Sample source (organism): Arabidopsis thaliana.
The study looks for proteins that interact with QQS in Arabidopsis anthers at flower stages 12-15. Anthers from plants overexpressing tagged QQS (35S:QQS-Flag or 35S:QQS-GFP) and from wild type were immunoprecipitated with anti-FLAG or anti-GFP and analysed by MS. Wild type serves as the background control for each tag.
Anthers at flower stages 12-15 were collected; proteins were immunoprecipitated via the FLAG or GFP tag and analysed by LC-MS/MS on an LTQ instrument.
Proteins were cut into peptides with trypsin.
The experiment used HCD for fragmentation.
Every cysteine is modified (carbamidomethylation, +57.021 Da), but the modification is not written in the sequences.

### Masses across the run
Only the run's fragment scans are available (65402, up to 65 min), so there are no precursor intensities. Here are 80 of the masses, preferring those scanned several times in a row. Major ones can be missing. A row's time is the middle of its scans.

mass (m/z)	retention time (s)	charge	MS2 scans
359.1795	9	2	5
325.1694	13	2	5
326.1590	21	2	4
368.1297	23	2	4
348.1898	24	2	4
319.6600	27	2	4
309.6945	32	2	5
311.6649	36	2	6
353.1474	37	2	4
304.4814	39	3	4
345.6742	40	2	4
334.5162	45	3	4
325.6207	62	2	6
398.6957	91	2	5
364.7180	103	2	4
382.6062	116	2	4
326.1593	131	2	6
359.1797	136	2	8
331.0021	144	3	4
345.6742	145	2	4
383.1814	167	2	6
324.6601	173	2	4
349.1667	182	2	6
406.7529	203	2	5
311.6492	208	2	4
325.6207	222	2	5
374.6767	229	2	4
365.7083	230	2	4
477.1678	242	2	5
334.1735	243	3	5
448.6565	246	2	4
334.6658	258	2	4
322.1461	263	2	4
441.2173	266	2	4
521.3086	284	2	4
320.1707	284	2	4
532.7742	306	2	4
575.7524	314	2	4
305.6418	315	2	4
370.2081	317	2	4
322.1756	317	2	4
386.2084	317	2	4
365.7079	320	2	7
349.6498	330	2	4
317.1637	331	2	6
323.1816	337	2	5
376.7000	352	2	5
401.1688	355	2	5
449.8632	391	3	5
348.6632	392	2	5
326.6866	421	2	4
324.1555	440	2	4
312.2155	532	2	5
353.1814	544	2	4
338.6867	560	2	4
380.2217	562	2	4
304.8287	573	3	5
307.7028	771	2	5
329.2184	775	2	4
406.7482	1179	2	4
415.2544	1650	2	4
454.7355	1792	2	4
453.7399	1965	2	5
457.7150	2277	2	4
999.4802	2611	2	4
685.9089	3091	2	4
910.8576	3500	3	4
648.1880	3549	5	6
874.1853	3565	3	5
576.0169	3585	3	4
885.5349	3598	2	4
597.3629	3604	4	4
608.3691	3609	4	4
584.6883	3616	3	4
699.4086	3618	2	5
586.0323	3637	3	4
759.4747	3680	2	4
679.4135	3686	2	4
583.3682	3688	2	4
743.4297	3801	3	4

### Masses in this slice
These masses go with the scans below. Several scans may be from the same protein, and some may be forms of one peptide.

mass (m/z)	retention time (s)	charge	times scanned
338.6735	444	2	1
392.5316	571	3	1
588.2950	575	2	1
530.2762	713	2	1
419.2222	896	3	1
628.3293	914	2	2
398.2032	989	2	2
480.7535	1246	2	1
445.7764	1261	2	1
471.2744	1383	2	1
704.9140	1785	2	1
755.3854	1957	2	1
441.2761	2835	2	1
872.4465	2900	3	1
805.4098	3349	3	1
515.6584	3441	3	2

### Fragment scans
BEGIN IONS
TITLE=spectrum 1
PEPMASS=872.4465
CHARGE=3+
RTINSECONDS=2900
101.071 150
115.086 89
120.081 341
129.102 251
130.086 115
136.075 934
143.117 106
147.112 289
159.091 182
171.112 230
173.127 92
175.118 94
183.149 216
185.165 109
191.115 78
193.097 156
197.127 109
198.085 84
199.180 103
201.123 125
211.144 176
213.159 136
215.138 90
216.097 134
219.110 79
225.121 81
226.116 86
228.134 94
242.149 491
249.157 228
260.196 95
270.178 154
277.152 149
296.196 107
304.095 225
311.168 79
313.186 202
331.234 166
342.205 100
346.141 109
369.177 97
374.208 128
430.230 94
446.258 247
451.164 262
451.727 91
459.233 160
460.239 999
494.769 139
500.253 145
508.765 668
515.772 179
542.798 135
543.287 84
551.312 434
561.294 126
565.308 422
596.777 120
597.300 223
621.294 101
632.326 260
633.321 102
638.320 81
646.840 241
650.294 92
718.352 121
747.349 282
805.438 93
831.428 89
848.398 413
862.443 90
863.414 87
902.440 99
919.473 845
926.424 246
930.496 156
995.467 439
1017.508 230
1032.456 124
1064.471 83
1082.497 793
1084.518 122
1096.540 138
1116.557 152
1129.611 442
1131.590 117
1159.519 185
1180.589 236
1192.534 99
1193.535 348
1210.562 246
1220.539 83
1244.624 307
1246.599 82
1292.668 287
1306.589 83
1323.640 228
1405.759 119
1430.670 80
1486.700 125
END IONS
Matched peaks:
101.071: Q immonium
120.081: F immonium
129.102: y1-H2O
130.086: y1-NH3
136.075: Y immonium
143.117: a2
147.112: y1
171.112: b2
183.149: int. PL-CO
198.085: int. QS-H2O
211.144: int. PL
216.097: int. QS
242.149: int. IQ
260.196: y2
270.178: b3
277.152: int. LY
331.234: y3
374.208: int. PLY
446.258: y4
451.727: b9-NH3^2
460.239: b9^2
500.253: b10-NH3^2
508.765: b10^2
565.308: b11^2
596.777: y11-H2O^2
632.326: y6
638.320: b12-NH3^2
646.840: b12^2
747.349: y7
848.398: y8
902.440: b9-NH3
919.473: b9
995.467: y9
1082.497: y10
1129.611: b11
1192.534: y11-H2O
1193.535: y11-NH3
1210.562: y11
1292.668: b12
1323.640: y12
1405.759: b13
1486.700: y13
ID: VAVVGHQNNPLYIQSFTDADDALK, confident
Source protein: Trafficking protein particle complex subunit 2-like protein (At2g20930, A0A178VLL4)

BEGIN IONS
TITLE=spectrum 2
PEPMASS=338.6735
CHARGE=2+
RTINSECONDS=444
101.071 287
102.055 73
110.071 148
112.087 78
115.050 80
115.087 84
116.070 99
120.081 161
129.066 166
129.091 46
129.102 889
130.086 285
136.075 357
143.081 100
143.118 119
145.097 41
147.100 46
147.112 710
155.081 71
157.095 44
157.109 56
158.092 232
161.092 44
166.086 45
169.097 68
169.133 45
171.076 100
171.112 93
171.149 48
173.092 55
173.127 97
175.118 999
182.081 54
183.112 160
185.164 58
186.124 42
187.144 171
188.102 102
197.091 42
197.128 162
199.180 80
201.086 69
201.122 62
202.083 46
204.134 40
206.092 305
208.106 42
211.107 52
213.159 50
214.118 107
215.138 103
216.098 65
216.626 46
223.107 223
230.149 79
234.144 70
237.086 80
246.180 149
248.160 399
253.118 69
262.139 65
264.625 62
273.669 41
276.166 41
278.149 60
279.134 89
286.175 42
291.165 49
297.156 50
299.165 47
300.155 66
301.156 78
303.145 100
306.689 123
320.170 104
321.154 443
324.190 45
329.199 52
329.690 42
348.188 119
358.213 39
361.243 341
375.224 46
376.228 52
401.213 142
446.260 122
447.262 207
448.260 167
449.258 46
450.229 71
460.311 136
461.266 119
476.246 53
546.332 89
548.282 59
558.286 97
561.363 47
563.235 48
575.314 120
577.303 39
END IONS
Matched peaks: -
ID: none found

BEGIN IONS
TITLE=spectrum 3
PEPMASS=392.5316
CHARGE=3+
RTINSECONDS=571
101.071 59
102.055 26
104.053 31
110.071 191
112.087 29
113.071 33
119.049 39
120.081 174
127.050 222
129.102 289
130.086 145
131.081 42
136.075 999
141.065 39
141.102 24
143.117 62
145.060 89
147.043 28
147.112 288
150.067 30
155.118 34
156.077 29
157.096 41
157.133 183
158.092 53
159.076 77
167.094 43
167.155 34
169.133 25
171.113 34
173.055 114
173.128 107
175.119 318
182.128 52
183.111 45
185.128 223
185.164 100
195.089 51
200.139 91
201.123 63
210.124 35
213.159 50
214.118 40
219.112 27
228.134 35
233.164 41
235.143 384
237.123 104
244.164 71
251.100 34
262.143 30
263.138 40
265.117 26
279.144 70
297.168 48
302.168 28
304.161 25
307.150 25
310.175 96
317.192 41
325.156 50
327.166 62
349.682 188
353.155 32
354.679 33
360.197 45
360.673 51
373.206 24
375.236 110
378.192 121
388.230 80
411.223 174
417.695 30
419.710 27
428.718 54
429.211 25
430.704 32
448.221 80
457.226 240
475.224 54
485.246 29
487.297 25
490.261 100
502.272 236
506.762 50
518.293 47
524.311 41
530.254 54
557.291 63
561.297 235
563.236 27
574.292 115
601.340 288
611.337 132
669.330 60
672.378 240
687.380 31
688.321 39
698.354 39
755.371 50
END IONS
Matched peaks:
110.071: H immonium
112.087: R-NH3 immonium
136.075: Y immonium
158.092: y1-NH3
175.119: y1
235.143: a2
237.123: y4-NH3^2
263.138: b2
349.682: y6^2
353.155: int. GTGH
375.236: y3
378.192: y7^2
419.710: y8-H2O^2
428.718: y8^2
448.221: y9-H2O^2
457.226: y9^2
490.261: y4
506.762: y10^2
561.297: y5
698.354: y6
755.371: y7
ID: YVGTGHADLSR, confident
Source protein: Uncharacterized protein At3g23325 (At3g23325, Q9LW64) (or a close relative)

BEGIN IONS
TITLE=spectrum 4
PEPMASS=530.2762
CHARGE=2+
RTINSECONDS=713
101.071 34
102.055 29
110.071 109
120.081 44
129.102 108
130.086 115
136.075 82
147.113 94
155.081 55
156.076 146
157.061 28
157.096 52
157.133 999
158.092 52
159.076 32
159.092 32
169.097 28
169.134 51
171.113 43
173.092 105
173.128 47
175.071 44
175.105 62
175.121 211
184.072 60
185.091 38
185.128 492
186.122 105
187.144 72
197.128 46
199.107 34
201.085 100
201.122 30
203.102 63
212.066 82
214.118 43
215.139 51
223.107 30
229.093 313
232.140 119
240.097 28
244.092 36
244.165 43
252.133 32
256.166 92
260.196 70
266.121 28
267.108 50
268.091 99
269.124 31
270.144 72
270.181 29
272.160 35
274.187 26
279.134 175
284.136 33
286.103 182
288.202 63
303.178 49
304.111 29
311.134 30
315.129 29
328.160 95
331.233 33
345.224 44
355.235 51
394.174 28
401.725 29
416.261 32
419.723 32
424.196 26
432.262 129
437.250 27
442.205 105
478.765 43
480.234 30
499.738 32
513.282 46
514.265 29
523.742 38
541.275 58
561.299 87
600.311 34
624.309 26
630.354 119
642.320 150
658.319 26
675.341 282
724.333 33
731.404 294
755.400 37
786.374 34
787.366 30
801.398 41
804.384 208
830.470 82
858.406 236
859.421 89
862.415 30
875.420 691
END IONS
Matched peaks:
102.055: E immonium
157.133: a2
158.092: y1-NH3
171.113: int. IG
173.092: int. AE-CO
173.128: int. SI-CO
175.121: y1
185.128: b2
201.085: int. AE
201.122: int. SI
232.140: y2
244.092: int. EN
256.166: b3
315.129: int. AEN
345.224: y3
561.299: y5
658.319: y6-NH3
675.341: y6
786.374: y7-H2O
804.384: y7
875.420: y8
ID: AIAENESIGR, confident
Source protein: Uncharacterized protein At3g23325 (At3g23325, Q9LW64) (or a close relative)

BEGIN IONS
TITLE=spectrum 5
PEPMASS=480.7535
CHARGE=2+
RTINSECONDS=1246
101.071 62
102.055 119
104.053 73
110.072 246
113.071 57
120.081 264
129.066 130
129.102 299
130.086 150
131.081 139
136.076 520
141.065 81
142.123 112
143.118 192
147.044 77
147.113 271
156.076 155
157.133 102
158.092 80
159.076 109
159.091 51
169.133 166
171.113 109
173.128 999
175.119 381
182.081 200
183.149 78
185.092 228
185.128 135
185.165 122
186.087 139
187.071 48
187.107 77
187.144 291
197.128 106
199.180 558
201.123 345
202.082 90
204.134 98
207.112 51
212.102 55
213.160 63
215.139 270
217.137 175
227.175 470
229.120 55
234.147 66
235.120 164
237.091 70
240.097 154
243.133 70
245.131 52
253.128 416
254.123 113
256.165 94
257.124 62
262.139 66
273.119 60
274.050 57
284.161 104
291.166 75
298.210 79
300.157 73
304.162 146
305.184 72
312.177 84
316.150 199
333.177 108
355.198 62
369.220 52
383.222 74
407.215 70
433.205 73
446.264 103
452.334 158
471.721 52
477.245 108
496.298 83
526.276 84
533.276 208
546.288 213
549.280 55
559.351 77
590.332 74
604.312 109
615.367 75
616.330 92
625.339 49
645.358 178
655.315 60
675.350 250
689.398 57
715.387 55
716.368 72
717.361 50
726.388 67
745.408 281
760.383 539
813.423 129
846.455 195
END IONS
Matched peaks:
102.055: E immonium
158.092: y1-NH3
173.128: a2
175.119: y1
201.123: b2
304.162: y2
316.150: b3
433.205: y3
546.288: y4
645.358: y5
760.383: y6
ID: SLDVIEER, confident
Source protein: Trafficking protein particle complex subunit 2-like protein (At2g20930, A0A178VLL4)

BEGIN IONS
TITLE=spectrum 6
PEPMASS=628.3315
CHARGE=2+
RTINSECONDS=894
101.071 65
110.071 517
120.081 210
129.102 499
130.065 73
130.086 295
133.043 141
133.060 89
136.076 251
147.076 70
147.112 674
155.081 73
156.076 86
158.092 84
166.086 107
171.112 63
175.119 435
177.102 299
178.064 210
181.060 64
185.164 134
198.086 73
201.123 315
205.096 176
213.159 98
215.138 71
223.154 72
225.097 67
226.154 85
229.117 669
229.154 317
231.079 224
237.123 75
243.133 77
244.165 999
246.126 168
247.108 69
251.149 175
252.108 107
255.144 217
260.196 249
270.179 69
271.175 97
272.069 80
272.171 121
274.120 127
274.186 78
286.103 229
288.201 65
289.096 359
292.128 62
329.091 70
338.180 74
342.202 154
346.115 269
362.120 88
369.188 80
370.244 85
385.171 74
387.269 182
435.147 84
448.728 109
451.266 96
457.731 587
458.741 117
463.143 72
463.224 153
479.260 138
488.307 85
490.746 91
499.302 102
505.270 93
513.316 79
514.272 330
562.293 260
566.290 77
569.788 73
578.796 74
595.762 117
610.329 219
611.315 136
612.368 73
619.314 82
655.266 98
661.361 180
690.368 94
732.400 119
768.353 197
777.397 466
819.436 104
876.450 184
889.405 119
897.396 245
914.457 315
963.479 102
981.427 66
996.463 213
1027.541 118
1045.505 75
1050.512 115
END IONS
Matched peaks:
110.071: H immonium
129.102: y1-H2O
130.086: y1-NH3
147.112: y1
201.123: a2
229.117: b2
260.196: y2
338.180: int. IHS
342.202: b3
448.728: y8-H2O^2
451.266: a4
457.731: y8^2
479.260: b4
488.307: y4
505.270: y9-H2O^2
514.272: y9^2
566.290: b5
569.788: y10-H2O^2
578.796: y10^2
690.368: y6
768.353: b7
777.397: y7
897.396: b8
914.457: y8
996.463: b9
1027.541: y9
ID: VEIHSSDEVIK, confident
Source protein: At5g02890 (At5g02890, Q9LYZ6)

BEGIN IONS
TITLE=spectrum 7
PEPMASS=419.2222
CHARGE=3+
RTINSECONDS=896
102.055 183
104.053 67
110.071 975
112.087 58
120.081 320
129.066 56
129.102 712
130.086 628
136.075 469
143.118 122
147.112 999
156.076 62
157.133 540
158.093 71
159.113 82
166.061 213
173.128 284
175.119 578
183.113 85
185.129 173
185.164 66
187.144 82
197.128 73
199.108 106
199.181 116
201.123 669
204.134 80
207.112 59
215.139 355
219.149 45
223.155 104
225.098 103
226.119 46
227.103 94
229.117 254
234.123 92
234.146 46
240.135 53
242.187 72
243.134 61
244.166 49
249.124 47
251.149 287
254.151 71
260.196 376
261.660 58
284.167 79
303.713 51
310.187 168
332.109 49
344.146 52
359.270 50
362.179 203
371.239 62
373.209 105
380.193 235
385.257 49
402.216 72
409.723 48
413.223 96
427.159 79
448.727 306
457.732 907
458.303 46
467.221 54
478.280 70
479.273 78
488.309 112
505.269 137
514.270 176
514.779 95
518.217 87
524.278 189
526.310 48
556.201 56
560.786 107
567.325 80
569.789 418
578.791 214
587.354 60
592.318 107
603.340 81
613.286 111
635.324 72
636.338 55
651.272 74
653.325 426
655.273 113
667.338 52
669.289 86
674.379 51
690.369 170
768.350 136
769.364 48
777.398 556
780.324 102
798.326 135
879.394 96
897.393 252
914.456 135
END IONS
Same neutral mass as scan 6, in a different charge state and at about the same time. Recurring here: that scan's y2, y4, y6, y7, y8, y8^2, y9^2 and y10^2.
Matched peaks:
102.055: E immonium
110.071: H immonium
129.102: y1-H2O
130.086: y1-NH3
147.112: y1
201.123: a2
215.139: int. EI-CO
223.155: int. IH-CO
225.098: int. HS
229.117: b2
240.135: b4^2
242.187: y2-H2O
243.134: int. EI
251.149: int. IH
260.196: y2
332.109: int. SDE
344.146: int. DEV
359.270: y3
380.193: y7-H2O^2
413.223: p-H2O^3
427.159: int. HSSD
448.727: y8-H2O^2
457.732: y8^2
467.221: int. EIHS
488.309: y4
505.269: y9-H2O^2
514.270: y9^2
569.789: y10-H2O^2
578.791: y10^2
603.340: y5
653.325: b6
690.369: y6
768.350: b7
777.398: y7
879.394: b8-H2O
897.393: b8
914.456: y8
ID: VEIHSSDEVIK, confident
Source protein: At5g02890 (At5g02890, Q9LYZ6)

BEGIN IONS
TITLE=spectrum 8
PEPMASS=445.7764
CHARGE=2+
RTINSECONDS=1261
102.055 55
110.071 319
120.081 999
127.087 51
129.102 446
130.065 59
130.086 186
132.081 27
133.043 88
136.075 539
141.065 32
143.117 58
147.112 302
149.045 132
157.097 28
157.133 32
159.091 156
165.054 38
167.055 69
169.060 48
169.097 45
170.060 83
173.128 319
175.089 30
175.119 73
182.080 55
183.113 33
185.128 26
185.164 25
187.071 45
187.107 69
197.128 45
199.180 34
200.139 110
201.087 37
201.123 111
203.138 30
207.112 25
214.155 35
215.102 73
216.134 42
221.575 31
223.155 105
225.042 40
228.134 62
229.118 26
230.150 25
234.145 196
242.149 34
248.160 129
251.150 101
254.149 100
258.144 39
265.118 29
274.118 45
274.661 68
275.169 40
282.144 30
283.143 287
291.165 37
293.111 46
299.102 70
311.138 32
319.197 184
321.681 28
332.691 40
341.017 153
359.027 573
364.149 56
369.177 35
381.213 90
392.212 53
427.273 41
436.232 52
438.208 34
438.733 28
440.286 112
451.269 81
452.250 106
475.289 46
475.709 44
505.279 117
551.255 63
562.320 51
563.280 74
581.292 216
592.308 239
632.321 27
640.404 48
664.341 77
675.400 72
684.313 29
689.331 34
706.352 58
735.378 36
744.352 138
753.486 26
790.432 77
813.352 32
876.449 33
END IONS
Matched peaks:
110.071: H immonium
129.102: y1-H2O
130.086: y1-NH3
147.112: y1
223.155: a2
251.150: b2
274.661: b5^2
440.286: y4
451.269: b4
640.404: y6
753.486: y7
ID: HLSLPPVK, fairly confident
Source protein: Iron-sulfur cluster assembly protein 1 (ISU1, O49627) (or a close relative)

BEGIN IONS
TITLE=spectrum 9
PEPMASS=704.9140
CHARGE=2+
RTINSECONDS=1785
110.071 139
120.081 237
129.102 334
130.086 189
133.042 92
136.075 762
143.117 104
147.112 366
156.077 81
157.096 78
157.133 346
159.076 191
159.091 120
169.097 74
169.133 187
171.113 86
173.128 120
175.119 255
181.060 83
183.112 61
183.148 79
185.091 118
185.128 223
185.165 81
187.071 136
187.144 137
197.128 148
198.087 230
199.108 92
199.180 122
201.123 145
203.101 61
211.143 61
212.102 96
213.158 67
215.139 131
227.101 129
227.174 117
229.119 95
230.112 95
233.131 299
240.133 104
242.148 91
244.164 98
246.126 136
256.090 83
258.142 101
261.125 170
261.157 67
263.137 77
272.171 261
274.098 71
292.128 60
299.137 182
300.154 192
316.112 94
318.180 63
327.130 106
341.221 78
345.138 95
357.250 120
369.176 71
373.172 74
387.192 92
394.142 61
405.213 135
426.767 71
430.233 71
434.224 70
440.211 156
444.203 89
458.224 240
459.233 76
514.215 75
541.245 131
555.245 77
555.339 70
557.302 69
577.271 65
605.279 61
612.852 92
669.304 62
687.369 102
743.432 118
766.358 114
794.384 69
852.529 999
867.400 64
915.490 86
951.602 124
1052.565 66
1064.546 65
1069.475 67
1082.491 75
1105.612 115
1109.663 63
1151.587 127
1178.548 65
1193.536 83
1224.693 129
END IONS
Matched peaks:
129.102: y1-H2O
130.086: y1-NH3
147.112: y1
157.133: a2
185.128: b2
240.133: int. SAV-H2O
258.142: int. SAV
300.154: b3
357.250: y3
369.176: b4-H2O
373.172: int. DSAV
387.192: b4
426.767: y7^2
440.211: b5-H2O
458.224: b5
555.339: y10^2
557.302: b6
612.852: y11^2
852.529: y7
951.602: y8
1052.565: b10
1109.663: y10
1224.693: y11
ID: ALDSAVPLREPLK, confident
Source protein: Heterodimeric geranylgeranyl pyrophosphate synthase large subunit 1, chloroplastic (GGPPS1, P34802)

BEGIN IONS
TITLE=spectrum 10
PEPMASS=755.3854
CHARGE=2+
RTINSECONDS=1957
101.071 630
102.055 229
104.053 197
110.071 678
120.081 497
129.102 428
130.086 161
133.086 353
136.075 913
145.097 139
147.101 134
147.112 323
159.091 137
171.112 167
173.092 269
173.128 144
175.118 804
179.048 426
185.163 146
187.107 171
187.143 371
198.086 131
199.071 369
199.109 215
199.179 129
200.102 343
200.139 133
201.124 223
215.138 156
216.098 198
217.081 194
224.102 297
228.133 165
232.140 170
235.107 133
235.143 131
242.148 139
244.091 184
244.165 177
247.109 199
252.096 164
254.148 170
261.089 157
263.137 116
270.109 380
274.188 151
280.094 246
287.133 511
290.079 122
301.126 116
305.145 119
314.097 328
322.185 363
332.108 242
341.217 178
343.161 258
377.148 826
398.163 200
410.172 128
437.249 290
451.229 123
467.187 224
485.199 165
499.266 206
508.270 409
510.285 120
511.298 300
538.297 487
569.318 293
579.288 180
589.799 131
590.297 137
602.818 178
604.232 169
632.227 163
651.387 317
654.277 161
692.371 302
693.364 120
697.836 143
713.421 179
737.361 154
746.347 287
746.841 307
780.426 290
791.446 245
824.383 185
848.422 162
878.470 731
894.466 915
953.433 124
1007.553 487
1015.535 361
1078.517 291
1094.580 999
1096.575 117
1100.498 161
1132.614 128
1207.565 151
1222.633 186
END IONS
Matched peaks:
101.071: Q immonium
102.055: a1
136.075: Y immonium
175.118: y1
199.071: b2-H2O
217.081: b2
270.109: b3-H2O
274.188: y2
287.133: int. SAQ
398.163: b4-H2O
437.249: y3
485.199: b5-H2O
538.297: y4
602.818: y10-H2O^2
651.387: y5
780.426: y6
894.466: y7
1007.553: y8
1094.580: y9
1222.633: y10
ID: ESAQSLNELTYVR, fairly confident
Source protein: Phytochrome E (PHYE, P42498)

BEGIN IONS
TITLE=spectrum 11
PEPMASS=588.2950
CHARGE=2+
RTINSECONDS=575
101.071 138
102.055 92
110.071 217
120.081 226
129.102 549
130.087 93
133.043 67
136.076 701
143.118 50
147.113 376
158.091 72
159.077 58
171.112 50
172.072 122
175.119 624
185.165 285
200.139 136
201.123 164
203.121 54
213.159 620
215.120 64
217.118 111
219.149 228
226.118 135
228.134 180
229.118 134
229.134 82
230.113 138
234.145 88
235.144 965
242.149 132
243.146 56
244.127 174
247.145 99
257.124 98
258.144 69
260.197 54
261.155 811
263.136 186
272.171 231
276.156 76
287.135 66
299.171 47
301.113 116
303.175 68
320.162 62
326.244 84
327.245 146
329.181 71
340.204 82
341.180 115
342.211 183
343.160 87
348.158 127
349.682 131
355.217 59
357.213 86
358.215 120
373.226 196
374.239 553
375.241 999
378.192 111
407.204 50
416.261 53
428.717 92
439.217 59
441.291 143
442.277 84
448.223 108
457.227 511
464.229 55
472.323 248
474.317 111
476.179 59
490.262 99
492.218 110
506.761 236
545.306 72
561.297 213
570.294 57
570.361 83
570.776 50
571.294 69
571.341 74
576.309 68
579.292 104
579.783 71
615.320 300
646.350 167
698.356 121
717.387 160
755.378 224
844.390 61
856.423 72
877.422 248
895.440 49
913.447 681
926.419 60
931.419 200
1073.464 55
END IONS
Same neutral mass as scan 3, at another charge and at about the same time. Recurring here: that scan's y5, y6, y6^2, y7, y7^2, y8^2, y9^2 and y10^2.
Matched peaks:
110.071: H immonium
136.076: Y immonium
158.091: y1-NH3
175.119: y1
235.144: a2
258.144: int. VGT
263.136: b2
320.162: b3
349.682: y6^2
378.192: y7^2
428.717: y8^2
448.223: y9-H2O^2
457.227: y9^2
490.262: y4
506.761: y10^2
561.297: y5
579.292: p-H2O^2
579.783: p-NH3^2
698.356: y6
755.378: y7
856.423: y8
895.440: y9-H2O
913.447: y9
ID: YVGTGHADLSR, confident
Source protein: Uncharacterized protein At3g23325 (At3g23325, Q9LW64) (or a close relative)
Probable co-eluting peptide: NGECATELQR, 2+, precursor 589.27. Ions: b2 172.072, b3 301.113, y2 303.175, y3 416.261, y4 545.306, y5 646.350, y6 717.387, y7 877.422

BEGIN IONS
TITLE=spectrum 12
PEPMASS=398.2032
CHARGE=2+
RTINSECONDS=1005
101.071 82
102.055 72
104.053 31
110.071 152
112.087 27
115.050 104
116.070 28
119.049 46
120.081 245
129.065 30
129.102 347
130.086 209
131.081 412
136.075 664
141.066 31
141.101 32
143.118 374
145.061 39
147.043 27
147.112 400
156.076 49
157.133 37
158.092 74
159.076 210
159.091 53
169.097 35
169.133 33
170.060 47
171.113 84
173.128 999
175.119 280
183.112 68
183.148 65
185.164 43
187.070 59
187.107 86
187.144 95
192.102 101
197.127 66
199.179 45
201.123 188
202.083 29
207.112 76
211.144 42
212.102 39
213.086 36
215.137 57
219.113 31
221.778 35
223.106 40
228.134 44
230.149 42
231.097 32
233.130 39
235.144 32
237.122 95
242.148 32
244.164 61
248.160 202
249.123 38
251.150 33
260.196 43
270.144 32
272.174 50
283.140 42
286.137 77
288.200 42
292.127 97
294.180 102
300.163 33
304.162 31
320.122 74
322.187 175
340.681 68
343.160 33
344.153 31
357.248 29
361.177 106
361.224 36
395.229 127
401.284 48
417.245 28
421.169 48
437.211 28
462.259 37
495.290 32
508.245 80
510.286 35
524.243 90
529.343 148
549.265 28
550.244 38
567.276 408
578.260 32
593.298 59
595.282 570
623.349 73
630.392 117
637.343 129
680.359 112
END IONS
Matched peaks:
102.055: E immonium
112.087: R-NH3 immonium
120.081: F immonium
158.092: y1-NH3
173.128: a2
175.119: y1
183.112: b2-H2O
201.123: b2
270.144: b3-H2O
292.127: int. SFG
304.162: y2
344.153: y3-NH3
421.169: int. SFGE
508.245: y4
578.260: y5-NH3
595.282: y5
ID: SLSFGER, fairly confident
Source protein: At5g02890 (At5g02890, Q9LYZ6)

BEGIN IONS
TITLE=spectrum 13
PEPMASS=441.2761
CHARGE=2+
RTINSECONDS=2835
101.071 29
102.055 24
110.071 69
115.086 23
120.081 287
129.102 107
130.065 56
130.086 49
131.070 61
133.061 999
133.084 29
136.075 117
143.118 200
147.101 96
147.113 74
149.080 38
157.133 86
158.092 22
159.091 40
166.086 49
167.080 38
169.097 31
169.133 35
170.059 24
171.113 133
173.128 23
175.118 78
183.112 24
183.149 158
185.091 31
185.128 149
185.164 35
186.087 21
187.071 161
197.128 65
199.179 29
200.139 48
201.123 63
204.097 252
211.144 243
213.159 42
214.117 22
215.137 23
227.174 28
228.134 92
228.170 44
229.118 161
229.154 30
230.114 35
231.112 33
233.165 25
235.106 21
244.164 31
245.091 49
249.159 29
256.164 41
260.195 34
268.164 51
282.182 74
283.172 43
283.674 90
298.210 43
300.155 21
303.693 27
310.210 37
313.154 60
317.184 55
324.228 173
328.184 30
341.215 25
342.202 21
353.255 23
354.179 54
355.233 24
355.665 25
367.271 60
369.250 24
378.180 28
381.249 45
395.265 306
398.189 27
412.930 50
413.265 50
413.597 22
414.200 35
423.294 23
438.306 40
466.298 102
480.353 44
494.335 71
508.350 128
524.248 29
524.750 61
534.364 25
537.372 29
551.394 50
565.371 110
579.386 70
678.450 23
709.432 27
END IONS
Matched peaks:
133.061: y1
143.118: a2
171.113: b2
186.087: y2-H2O
187.071: y2-NH3
204.097: y2
256.164: int. ALA
268.164: b3
282.182: int. APL
298.210: int. LLA
300.155: y3-NH3
317.184: y3
324.228: int. PLL
353.255: a4
369.250: int. LALA
381.249: b4
395.265: int. APLL
494.335: b5
508.350: int. PLLAL
537.372: a6
565.371: b6
579.386: int. PLLALA
678.450: b7
ID: VAPLLALAN, confident
Source protein: Heterodimeric geranylgeranyl pyrophosphate synthase large subunit 1, chloroplastic (GGPPS1, P34802)

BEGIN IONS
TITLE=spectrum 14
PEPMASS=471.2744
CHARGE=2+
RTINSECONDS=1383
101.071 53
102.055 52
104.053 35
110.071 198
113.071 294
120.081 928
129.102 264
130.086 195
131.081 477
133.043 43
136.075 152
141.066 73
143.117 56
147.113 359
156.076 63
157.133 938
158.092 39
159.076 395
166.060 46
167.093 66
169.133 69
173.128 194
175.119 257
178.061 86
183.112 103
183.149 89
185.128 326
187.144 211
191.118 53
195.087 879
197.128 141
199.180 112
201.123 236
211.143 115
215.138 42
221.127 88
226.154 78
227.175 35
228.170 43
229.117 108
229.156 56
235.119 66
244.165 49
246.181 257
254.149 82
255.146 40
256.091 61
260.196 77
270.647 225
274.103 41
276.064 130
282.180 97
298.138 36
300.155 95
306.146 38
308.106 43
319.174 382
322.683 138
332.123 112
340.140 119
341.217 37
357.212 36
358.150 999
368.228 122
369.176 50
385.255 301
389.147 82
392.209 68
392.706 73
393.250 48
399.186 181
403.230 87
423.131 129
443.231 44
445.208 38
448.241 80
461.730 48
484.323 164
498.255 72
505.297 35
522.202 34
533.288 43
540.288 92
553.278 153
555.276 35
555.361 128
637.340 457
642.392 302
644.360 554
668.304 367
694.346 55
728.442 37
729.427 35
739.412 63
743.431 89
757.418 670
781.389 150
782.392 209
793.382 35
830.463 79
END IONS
Relative to scan 9, the neutral mass is about 467.28 Da lighter. The peaks in common include scan 9's b2 and b3. Moved by the same mass: scan 9's y7 to 385.255 (y3 here), y8 to 484.323 (y4 here), y10 to 642.392 (y6 here), y11 to 757.418 (y7 here).
Matched peaks:
157.133: a2
158.092: y1-NH3
175.119: y1
185.128: b2
256.091: int. DSA-H2O
274.103: int. DSA
300.155: b3
368.228: y3-NH3
369.176: b4-H2O
385.255: y3
484.323: y4
555.361: y5
642.392: y6
739.412: y7-H2O
757.418: y7
ID: ALDSAVPLR, confident
Source protein: Heterodimeric geranylgeranyl pyrophosphate synthase large subunit 1, chloroplastic (GGPPS1, P34802)

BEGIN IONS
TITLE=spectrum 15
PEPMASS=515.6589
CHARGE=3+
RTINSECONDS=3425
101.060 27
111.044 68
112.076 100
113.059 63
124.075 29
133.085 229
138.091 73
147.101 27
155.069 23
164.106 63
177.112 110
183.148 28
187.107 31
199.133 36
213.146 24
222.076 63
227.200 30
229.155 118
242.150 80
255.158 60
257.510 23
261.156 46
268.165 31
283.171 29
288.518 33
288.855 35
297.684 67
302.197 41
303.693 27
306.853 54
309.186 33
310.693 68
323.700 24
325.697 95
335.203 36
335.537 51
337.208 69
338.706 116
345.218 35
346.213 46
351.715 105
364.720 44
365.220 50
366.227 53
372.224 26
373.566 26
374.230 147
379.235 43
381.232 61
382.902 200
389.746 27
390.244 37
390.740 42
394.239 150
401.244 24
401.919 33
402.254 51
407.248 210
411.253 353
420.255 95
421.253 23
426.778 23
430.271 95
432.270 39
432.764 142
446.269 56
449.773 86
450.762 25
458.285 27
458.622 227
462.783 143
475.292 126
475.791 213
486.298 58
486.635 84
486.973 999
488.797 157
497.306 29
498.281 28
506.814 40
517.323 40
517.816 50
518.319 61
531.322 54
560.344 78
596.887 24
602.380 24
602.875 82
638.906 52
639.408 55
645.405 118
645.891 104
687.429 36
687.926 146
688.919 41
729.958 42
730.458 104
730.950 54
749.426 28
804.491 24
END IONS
Matched peaks: -
ID: none found

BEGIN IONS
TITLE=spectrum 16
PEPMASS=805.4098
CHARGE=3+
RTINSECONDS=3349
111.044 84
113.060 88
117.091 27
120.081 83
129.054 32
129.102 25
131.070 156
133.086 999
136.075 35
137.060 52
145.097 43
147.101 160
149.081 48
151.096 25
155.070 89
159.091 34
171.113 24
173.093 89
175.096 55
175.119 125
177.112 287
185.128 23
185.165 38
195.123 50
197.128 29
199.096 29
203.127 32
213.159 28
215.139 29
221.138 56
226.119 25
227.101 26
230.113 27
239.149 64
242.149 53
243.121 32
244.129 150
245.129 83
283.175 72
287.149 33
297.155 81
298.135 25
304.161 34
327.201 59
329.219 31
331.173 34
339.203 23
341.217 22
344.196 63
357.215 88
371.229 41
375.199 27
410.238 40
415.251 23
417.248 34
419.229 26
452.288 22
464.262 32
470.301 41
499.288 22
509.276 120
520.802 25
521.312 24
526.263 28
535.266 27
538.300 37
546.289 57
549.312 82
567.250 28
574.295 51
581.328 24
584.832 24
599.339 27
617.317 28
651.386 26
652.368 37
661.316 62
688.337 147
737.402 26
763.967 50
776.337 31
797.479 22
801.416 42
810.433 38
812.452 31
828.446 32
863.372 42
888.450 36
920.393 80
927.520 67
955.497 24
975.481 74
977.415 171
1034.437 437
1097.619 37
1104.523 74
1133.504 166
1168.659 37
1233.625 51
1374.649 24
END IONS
Matched peaks:
145.097: a2
173.093: b2
175.119: y1
226.119: b3-H2O
230.113: int. ASA
242.149: int. LGA
244.129: b3
304.161: y2
327.201: int. IVGG
329.219: a4
339.203: b4-H2O
341.217: int. AVLG
357.215: b4
371.229: int. SAVL
417.248: y3
452.288: b5-H2O
470.301: b5
546.289: y4
567.250: y11^2
581.328: b6-H2O
599.339: b6
652.368: b7-H2O
661.316: y5
776.337: y6
810.433: b9-H2O
828.446: b9
863.372: y7
920.393: y8
927.520: b10
977.415: y9
1034.437: y10
1097.619: b12
1133.504: y11
1168.659: b13
1374.649: y14
ID: TAALLEASAVLGAIVGGGSDDEIER, fairly confident
Source protein: Heterodimeric geranylgeranyl pyrophosphate synthase large subunit 1, chloroplastic (GGPPS1, P34802)

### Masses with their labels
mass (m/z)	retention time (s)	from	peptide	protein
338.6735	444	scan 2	unassigned	-
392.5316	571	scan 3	YVGTGHADLSR	At3g23325 (or a close relative)
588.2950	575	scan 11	YVGTGHADLSR	At3g23325 (or a close relative)
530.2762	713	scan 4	AIAENESIGR	At3g23325 (or a close relative)
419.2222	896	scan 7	VEIHSSDEVIK	At5g02890 (Q9LYZ6)
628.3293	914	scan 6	VEIHSSDEVIK	At5g02890 (Q9LYZ6)
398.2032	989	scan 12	SLSFGER	At5g02890 (Q9LYZ6)
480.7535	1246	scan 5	SLDVIEER	Trafficking protein particle complex subunit 2-like protein (A0A178VLL4)
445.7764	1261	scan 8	HLSLPPVK	ISU1 (or a close relative)
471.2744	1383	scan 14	ALDSAVPLR	GGPPS1
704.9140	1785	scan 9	ALDSAVPLREPLK	GGPPS1
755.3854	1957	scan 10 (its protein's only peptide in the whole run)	ESAQSLNELTYVR	PHYE (rests on one peptide)
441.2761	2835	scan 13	VAPLLALAN	GGPPS1
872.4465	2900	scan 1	VAVVGHQNNPLYIQSFTDADDALK	Trafficking protein particle complex subunit 2-like protein (A0A178VLL4)
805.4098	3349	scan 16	TAALLEASAVLGAIVGGGSDDEIER	GGPPS1
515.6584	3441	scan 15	unassigned	-

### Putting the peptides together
- Scans 1 and 5: 2 peptides of Trafficking protein particle complex subunit 2-like protein (At2g20930, A0A178VLL4). These scans cover residues 5-28 and 36-43 of its 140 residues.
- Scans 3, 4 and 11: 2 peptides of Uncharacterized protein At3g23325 (At3g23325, Q9LW64). These scans cover residues 20-30 and 56-65 of its 87 residues. Each could also come from a close relative.
- Scans 6, 7 and 12: 2 peptides of At5g02890 (At5g02890, Q9LYZ6). These scans cover residues 279-289 and 308-314 of its 353 residues.
- Scans 9, 13, 14 and 16: 4 peptides of Heterodimeric geranylgeranyl pyrophosphate synthase large subunit 1, chloroplastic (GGPPS1, P34802). These scans cover residues 90-102, 257-281 and 356-364 of its 371 residues.